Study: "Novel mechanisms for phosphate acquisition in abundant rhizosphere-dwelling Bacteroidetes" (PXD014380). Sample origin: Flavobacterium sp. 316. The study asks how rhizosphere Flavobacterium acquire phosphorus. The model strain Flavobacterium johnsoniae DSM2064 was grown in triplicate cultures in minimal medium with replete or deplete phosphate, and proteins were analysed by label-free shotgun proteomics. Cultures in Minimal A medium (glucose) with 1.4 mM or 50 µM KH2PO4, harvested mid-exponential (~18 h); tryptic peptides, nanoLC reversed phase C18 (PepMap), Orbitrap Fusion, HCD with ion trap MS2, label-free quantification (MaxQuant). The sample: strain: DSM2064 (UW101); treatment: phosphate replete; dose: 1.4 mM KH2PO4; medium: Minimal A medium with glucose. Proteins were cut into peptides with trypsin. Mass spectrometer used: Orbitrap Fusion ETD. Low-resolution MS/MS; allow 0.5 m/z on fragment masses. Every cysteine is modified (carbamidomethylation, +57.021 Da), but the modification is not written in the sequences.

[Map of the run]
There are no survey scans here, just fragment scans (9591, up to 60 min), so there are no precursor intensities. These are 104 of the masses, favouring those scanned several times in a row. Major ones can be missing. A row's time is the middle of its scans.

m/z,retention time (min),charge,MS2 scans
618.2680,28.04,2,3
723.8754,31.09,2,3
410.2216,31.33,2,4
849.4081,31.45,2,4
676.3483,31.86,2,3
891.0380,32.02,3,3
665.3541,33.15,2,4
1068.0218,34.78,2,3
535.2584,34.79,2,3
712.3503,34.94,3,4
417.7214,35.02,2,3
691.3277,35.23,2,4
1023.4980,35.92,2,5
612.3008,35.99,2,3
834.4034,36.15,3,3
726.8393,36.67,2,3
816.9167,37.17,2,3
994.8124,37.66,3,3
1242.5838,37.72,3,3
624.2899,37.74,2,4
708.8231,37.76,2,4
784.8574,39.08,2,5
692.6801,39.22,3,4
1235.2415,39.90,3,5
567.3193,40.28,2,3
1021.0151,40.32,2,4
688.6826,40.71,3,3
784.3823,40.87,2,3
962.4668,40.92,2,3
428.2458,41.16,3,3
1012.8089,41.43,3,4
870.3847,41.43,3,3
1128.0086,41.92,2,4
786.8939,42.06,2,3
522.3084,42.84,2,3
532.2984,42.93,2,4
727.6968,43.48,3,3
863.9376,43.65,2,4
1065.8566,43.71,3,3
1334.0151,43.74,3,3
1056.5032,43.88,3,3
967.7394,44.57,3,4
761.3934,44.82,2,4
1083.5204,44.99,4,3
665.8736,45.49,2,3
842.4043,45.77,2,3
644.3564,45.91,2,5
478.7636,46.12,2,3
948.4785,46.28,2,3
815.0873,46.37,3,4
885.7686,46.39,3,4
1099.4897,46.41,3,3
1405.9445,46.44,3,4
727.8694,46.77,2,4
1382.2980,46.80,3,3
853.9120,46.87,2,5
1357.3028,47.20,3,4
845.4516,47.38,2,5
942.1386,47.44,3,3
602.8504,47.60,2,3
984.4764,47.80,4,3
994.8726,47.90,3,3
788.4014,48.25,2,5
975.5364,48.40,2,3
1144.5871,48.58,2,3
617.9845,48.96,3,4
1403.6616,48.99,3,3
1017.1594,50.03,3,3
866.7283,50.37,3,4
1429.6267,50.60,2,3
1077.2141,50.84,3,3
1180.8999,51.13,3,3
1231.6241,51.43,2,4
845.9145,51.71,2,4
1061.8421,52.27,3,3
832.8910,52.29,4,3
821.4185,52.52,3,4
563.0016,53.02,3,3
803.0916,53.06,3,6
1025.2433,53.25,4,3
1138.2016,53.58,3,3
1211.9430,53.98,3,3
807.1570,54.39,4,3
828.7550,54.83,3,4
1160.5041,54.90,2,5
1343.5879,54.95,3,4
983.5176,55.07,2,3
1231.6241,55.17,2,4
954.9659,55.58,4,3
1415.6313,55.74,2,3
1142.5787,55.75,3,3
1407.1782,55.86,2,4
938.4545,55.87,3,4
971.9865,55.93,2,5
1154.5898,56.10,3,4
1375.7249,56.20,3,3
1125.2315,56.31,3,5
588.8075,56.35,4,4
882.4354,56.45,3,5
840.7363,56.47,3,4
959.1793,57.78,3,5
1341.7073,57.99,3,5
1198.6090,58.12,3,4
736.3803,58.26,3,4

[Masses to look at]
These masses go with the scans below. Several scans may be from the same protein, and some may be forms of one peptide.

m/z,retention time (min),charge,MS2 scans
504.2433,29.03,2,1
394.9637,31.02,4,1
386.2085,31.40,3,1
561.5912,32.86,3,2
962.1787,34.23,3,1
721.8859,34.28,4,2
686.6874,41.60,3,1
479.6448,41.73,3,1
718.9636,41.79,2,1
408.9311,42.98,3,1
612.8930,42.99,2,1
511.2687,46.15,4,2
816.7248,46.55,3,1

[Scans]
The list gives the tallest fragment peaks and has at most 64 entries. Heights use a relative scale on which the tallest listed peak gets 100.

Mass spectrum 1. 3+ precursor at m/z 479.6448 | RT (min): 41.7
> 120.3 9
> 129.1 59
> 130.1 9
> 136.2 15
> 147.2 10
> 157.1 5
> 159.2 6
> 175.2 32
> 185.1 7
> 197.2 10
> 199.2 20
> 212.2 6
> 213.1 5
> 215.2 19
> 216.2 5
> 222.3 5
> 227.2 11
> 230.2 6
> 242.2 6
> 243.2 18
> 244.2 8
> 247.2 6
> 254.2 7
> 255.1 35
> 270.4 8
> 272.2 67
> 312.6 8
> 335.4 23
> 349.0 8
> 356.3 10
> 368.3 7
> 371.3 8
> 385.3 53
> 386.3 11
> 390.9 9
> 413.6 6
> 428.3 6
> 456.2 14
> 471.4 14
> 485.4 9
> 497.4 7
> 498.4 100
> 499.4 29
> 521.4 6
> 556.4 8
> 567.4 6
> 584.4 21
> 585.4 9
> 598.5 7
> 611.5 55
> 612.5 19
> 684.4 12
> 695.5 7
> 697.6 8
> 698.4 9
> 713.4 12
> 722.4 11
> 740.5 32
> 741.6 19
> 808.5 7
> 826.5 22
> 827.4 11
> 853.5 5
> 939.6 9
Fragment annotation:
272.2 y2
255.1 y2-NH3
175.2 y1
243.2 b4^2 or y4^2
356.3 b6^2 or b9^3
485.4 b4
371.3 y3
254.2 y2-H2O
242.2 b2
157.1 y1-H2O
What it could be:
1) IKKDIIEILVPR | 99%

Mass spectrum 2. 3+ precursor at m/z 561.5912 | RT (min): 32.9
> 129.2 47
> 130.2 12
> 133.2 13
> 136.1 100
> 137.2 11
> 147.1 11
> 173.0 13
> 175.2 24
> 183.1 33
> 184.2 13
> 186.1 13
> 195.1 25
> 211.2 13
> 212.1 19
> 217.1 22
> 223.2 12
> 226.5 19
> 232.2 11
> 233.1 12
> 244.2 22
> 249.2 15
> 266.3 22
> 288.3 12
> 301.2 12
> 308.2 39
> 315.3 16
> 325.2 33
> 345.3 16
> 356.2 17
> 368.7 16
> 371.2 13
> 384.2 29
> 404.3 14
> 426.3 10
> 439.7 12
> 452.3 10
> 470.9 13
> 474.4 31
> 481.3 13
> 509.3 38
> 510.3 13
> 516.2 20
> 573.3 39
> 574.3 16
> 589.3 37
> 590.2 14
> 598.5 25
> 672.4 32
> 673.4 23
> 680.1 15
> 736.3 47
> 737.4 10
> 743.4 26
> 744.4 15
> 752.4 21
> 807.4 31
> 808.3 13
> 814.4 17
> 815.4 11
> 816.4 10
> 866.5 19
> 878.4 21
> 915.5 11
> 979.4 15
Fragment annotation:
136.1 immonium Y
736.3 y6
308.2 b3-NH3
573.3 y5
325.2 b3
807.4 y7
474.4 b9^2
598.5 y11^2
175.2 y1
878.4 y8
516.2 y4
212.1 b2
574.3 y5 isotope
368.7 y6^2
979.4 y9
680.1 y12^2
404.3 y7^2
808.3 y7 isotope
439.7 y8^2
232.2 y2
737.4 y6 isotope
What it could be:
1) NPIYSETAAYGHM[Oxidation]GR | 99%

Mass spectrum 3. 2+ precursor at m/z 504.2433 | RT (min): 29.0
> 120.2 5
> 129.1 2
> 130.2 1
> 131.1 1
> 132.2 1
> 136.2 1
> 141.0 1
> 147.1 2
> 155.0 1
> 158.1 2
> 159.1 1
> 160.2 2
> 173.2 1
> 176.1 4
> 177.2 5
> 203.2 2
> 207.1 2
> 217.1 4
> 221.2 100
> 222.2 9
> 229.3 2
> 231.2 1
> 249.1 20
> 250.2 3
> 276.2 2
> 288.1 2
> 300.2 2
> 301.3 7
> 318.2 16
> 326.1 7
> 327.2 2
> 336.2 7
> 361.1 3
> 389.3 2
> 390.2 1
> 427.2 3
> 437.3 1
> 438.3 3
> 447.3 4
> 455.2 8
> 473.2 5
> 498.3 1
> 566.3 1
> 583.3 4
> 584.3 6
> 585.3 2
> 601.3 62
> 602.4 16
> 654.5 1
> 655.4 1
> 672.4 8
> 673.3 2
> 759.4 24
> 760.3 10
Fragment annotation:
221.2 a2
601.3 y6
759.4 y8
249.1 b2
318.2 b3-H2O
602.4 y6 isotope
760.3 y8 isotope
672.4 y7
336.2 b3
301.3 y6^2
584.3 y6-NH3
120.2 immonium F
583.3 y6-H2O
447.3 y4
129.1 y1-H2O
389.3 b4-H2O
673.3 y7 isotope
585.3 y6-NH3 isotope
What it could be:
1) TFSAPGGNEK | 99%

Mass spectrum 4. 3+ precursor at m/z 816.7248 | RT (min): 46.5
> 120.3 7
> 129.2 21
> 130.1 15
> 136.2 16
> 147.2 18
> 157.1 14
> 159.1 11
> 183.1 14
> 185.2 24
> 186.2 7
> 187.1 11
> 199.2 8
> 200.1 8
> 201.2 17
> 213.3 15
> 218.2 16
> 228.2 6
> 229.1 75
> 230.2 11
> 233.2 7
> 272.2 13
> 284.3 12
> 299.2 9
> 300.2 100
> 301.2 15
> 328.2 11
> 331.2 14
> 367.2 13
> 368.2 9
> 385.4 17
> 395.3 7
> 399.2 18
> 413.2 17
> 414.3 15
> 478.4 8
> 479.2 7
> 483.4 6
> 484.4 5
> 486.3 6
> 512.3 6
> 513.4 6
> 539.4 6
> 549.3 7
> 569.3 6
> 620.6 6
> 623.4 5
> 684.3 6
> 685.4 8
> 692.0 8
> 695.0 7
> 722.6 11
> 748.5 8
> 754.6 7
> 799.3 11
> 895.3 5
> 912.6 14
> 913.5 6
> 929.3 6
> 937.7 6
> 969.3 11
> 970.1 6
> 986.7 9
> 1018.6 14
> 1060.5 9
Fragment annotation:
300.2 b3
229.1 b2
129.2 y1-H2O
147.2 y1
201.2 a2 or y2-NH3
413.2 b4
218.2 y2
331.2 y3
1018.6 y18^2
912.6 y16^2
272.2 a3
969.3 y17^2
478.4 y4
754.6 y13^2
549.3 y5
395.3 b4-H2O
512.3 b5
What it could be:
1) IDAIVISTQHDDFDEEAAM[Oxidation]LAK | 99%

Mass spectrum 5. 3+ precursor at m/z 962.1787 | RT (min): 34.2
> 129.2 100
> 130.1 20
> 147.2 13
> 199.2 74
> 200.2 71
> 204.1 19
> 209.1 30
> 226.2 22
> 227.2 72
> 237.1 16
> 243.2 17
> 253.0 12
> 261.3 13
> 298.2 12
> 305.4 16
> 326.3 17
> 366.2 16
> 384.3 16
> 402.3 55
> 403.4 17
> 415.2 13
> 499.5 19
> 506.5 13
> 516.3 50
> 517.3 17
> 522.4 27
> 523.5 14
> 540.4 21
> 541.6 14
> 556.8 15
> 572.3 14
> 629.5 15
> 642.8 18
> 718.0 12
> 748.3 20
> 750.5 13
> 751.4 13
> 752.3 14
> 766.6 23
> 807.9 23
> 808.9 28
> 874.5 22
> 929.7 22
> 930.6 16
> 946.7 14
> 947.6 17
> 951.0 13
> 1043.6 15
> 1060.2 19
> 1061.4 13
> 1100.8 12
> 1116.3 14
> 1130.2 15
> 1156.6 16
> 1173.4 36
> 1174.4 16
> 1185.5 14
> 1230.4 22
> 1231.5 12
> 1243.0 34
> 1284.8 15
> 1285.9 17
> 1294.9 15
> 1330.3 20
Fragment annotation:
129.2 y1-H2O
199.2 a2
227.2 b2
402.3 y4
516.3 y5
1173.4 y20^2
209.1 b2-H2O
522.4 b5-H2O or y9^2
766.6 y7 or b7
929.7 y8
1230.4 y21^2
540.4 b5
1060.2 y18^2 or b18^2
204.1 y2
517.3 y5 isotope
403.4 y4 isotope
305.4 y3
930.6 y8 isotope
1156.6 y10
1043.6 y9
629.5 y6
1284.8 y11
1185.5 b20^2
147.2 y1
298.2 b3
What it could be:
1) IIAKNPEHAHLFNDKINYHINPTGK | 99%

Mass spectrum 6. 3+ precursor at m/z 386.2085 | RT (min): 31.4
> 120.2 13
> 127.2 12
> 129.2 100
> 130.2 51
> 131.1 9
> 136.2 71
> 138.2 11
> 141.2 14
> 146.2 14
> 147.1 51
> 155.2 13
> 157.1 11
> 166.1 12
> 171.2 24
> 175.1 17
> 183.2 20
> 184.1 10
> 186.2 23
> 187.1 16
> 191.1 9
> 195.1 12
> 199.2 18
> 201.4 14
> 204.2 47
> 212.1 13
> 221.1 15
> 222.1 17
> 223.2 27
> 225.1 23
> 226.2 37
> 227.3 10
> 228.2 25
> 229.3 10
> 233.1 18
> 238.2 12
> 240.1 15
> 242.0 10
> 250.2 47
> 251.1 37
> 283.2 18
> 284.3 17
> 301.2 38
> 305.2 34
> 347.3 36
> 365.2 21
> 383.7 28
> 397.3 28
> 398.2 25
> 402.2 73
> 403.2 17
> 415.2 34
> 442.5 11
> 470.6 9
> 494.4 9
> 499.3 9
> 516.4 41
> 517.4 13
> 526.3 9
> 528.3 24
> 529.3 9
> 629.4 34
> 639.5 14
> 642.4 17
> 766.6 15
Relative to scan 5, the neutral mass is about 1727.91 Da lighter. The peaks in common include scan 5's y1, y2, y3, y4, y5 and y6.
Fragment annotation:
129.2 y1-H2O
402.2 y4
136.2 immonium Y
147.1 y1
204.2 y2
516.4 y5
629.4 y6
305.2 y3
383.7 y7^2
228.2 b2
528.3 b4
186.2 y2-H2O
403.2 y4 isotope
766.6 y7
517.4 y5 isotope
529.3 b4 isotope
What it could be:
1) INYHINPTGK | 99%

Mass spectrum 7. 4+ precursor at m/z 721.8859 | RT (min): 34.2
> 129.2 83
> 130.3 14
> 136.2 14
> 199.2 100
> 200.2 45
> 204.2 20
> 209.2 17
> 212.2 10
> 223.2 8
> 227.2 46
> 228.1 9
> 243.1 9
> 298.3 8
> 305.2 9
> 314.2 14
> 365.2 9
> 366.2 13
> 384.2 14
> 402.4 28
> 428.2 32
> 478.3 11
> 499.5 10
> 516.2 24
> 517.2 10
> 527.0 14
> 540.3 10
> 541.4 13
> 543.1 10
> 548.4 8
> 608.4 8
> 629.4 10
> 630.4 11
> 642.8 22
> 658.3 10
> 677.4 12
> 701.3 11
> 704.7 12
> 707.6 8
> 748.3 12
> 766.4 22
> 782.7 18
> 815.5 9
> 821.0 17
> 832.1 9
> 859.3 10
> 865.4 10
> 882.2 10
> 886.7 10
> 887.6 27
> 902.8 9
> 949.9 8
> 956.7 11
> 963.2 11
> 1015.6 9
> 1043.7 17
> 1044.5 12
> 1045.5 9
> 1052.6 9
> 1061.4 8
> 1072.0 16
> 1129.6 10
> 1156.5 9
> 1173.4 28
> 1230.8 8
Same neutral mass as scan 5, at another charge and at about the same time. Shared peaks include scan 5's y2, y3, y4, y5, y6, y9, y10 and y20^2.
Fragment annotation:
199.2 a2
129.2 y1-H2O
227.2 b2
1173.4 y20^2
402.4 y4
887.6 y15^2
516.2 y5
766.4 y7 or b7
204.2 y2
782.7 y20^3
1043.7 y9
209.2 b2-H2O
136.2 immonium Y
1044.5 y9 isotope
517.2 y5 isotope
865.4 b15^2
540.3 b5
629.4 y6
1156.5 y10
305.2 y3
298.3 b3
What it could be:
1) IIAKNPEHAHLFNDKINYHINPTGK | 99%

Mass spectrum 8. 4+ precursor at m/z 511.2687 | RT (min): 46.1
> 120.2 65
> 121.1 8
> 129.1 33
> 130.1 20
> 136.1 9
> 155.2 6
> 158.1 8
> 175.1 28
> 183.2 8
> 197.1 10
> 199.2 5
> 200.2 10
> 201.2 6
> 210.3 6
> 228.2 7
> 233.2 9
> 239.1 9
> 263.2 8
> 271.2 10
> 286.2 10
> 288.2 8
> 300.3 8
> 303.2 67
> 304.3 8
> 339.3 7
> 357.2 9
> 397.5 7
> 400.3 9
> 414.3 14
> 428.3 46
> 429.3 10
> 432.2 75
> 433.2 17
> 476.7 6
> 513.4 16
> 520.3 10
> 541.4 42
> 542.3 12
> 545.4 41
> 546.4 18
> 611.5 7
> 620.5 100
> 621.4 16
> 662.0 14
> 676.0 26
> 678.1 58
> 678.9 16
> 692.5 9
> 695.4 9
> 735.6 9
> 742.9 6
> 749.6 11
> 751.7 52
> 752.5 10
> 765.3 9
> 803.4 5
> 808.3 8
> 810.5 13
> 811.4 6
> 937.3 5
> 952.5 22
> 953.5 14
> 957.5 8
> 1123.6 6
Fragment annotation:
620.5 y9^2
432.2 y3
303.2 y2
120.2 immonium F
678.1 y10^2
751.7 y11^2
428.3 b4
541.4 b5
545.4 y4
175.1 y1
676.0 b11^2
952.5 y7
546.4 y4 isotope
433.2 y3 isotope
513.4 a5
953.5 y7 isotope
414.3 y3-H2O or y9^3
542.3 b5 isotope
749.6 b12^2
429.3 b4 isotope
286.2 y2-NH3
271.2 b5^2
200.2 a2
357.2 b3
136.1 immonium Y
692.5 y5
957.5 y15^2
158.1 y1-NH3
611.5 y9-H2O^2
228.2 b2
339.3 b3-H2O
210.3 b2-H2O
476.7 y7^2
803.4 b7
What it could be:
1) KVEAIFDMRPYFIEQR | 99%

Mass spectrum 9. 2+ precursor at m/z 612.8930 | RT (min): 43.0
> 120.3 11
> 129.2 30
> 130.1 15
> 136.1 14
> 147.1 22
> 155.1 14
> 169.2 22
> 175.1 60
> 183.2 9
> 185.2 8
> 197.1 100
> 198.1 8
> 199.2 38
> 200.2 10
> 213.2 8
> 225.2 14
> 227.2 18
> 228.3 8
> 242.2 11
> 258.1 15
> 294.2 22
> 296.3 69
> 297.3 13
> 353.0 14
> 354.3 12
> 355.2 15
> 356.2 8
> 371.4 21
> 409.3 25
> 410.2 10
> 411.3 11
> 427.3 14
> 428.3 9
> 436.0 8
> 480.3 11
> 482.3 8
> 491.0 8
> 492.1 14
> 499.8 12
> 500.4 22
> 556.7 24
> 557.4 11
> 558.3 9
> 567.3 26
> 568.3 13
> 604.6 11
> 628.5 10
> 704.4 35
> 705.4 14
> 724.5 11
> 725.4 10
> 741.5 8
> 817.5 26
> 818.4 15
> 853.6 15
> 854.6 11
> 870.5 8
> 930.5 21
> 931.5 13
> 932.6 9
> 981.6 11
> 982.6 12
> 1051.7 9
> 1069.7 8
Fragment annotation:
175.1 y1
199.2 a2
371.4 y6^2
227.2 b2
355.2 b3
499.8 y8^2
557.4 y4
724.5 y6-NH3
628.5 y5
436.0 y7^2
870.5 y7
741.5 y6
491.0 y8-H2O^2
What it could be:
1) LLQELAILRR | 99%

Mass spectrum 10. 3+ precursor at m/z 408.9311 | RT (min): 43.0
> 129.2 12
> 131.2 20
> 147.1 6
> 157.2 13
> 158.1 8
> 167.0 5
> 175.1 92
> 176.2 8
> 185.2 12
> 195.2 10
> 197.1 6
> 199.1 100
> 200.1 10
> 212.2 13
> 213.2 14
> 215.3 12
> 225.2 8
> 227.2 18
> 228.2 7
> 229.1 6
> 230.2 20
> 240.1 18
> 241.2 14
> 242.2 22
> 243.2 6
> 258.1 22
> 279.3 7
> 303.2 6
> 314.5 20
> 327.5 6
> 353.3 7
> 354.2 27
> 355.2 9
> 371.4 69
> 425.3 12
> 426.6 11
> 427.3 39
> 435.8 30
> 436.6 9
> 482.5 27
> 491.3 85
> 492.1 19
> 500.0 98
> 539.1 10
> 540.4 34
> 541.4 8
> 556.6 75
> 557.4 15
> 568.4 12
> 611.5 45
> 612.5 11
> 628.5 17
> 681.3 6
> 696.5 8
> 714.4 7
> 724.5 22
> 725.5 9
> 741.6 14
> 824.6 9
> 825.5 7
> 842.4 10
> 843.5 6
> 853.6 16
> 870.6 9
Same neutral mass as scan 9, at another charge and at about the same time. Shared peaks include that scan's y1, y4, y5, y6, y6^2, y7, y7^2 and y8^2.
Fragment annotation:
199.1 a2
500.0 y8^2
175.1 y1
556.6 y9^2
371.4 y6^2
435.8 y7^2
724.5 y6-NH3
227.2 b2
628.5 y5
853.6 y7-NH3
557.4 y4
741.6 y6
157.2 y1-H2O
725.5 y6-NH3 isotope
870.6 y7
279.3 y4^2
What it could be:
1) LLQELAILRR | 99%

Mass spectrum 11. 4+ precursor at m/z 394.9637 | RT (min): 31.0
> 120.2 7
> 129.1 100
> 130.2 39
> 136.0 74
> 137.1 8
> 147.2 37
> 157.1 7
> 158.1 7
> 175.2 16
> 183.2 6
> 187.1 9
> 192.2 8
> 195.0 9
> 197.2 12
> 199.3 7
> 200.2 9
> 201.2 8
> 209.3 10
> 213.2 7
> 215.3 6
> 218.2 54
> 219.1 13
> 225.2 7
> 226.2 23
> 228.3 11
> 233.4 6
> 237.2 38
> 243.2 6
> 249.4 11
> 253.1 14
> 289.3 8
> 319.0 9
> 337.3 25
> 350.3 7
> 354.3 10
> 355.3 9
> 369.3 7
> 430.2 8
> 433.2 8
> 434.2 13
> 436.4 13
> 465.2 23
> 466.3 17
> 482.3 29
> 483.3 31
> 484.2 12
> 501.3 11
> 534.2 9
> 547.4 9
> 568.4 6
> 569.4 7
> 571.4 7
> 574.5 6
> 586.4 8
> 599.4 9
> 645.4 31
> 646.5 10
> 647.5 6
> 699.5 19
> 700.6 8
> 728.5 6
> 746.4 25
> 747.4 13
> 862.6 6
Fragment annotation:
129.1 y1-H2O
136.0 immonium Y
218.2 y2
147.2 y1
483.3 b4-H2O or y12^3
482.3 y8^2
226.2 b2-H2O
699.5 y6
501.3 b4
354.3 b3-H2O
200.2 y2-H2O
586.4 y5
700.6 y6 isotope
430.2 y4
350.3 y6^2
569.4 y5-NH3
574.5 b9^2
862.6 y7
568.4 y5-H2O
What it could be:
1) ENKEITYLRPDAK | 99%

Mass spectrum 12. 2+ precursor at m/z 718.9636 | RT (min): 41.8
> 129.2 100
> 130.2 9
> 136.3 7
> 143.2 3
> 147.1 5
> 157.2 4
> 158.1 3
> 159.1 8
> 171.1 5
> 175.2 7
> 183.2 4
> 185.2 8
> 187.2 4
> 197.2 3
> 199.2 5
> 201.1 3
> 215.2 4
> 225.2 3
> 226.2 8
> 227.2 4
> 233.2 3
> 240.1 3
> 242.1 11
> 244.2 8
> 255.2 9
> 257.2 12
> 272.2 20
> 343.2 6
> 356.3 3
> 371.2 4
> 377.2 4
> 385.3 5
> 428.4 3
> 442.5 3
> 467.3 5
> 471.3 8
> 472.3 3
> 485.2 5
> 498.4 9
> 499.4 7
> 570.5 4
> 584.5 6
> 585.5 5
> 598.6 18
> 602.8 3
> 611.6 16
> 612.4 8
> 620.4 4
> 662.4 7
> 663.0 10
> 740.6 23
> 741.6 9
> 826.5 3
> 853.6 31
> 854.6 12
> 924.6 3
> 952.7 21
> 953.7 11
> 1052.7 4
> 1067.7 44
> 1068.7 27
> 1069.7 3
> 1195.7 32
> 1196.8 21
The same neutral mass as scan 1, in a different charge state and at about the same time. Shared peaks include that scan's b2, b4, y1, y2 and y3.
Fragment annotation:
1067.7 y9
1195.7 y10
1068.7 y9 isotope
1196.8 y10 isotope
952.7 y8
272.2 y2
598.6 y10^2 or b5
242.1 b2
255.2 y2-NH3
662.4 y11^2
175.2 y1
485.2 b4
371.2 y3
157.2 y1-H2O
570.5 a5
225.2 b2-NH3
What it could be:
1) IKKDIIEILVPR | 99%

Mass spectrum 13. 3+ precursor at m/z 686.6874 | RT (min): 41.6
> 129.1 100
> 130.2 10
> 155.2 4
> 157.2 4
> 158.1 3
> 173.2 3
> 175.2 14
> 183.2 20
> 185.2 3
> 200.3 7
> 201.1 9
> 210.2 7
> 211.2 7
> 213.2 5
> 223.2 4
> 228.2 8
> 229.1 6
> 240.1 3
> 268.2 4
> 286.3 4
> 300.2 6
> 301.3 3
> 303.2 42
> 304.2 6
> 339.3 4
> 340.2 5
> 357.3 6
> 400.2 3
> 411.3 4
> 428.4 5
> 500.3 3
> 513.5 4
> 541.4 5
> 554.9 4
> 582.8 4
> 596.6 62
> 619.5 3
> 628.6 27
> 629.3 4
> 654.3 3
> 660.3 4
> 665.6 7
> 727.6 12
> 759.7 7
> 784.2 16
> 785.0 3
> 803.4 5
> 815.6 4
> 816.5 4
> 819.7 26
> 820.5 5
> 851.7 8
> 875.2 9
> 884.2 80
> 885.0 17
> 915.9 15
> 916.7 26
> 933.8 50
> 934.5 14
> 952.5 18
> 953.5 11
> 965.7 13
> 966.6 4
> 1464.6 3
Compared with scan 8, this peptide measures about 15.99 Da heavier. Recurring here: scan 8's b2, b3, b5, b7, y1, y2 and y7. Moved by the same mass, divided by the ion's charge: scan 8's y9^2 to 628.6, y11^2 to 759.7, y15^2 to 965.7.
Fragment annotation:
933.8 b15-H2O^2
303.2 y2
628.6 y9^2
952.5 y7
915.9 y14^2
175.2 y1
934.5 y7-H2O
965.7 y15^2
953.5 y7 isotope
851.7 y13^2
228.2 b2
759.7 y11^2
200.3 a2
211.2 b2-NH3
210.2 b2-H2O
357.3 b3
340.2 b3-NH3
541.4 b5
803.4 b7
286.3 y2-NH3
339.3 b3-H2O
157.2 y1-H2O
554.9 y8^2
411.3 b4-NH3
What it could be:
1) KVEAIFDM[Oxidation]RPYFIEQR | 99%

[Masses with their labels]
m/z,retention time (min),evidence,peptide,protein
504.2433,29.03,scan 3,TFSAPGGNEK,metK
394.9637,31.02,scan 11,ENKEITYLRPDAK,metK
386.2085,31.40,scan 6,INYHINPTGK,metK
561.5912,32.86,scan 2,NPIYSETAAYGHM[Oxidation]GR,metK
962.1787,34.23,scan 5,IIAKNPEHAHLFNDKINYHINPTGK,metK
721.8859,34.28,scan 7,IIAKNPEHAHLFNDKINYHINPTGK,metK
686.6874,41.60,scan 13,KVEAIFDM[Oxidation]RPYFIEQR,metK
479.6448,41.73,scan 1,IKKDIIEILVPR,a variant or close relative of metK
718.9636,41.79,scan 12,IKKDIIEILVPR,a variant or close relative of metK
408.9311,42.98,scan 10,LLQELAILRR,metK
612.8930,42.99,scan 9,LLQELAILRR,metK
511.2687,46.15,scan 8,KVEAIFDMRPYFIEQR,metK
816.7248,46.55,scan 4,IDAIVISTQHDDFDEEAAM[Oxidation]LAK,metK

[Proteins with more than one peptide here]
- Scans 1, 2, 3, 4, 5, 6, 7, 8, 9, 10, 11, 12 and 13: 9 peptides of S-adenosylmethionine synthase (metK, A0A444W366, Flavobacterium anhuiense) or of its close relatives.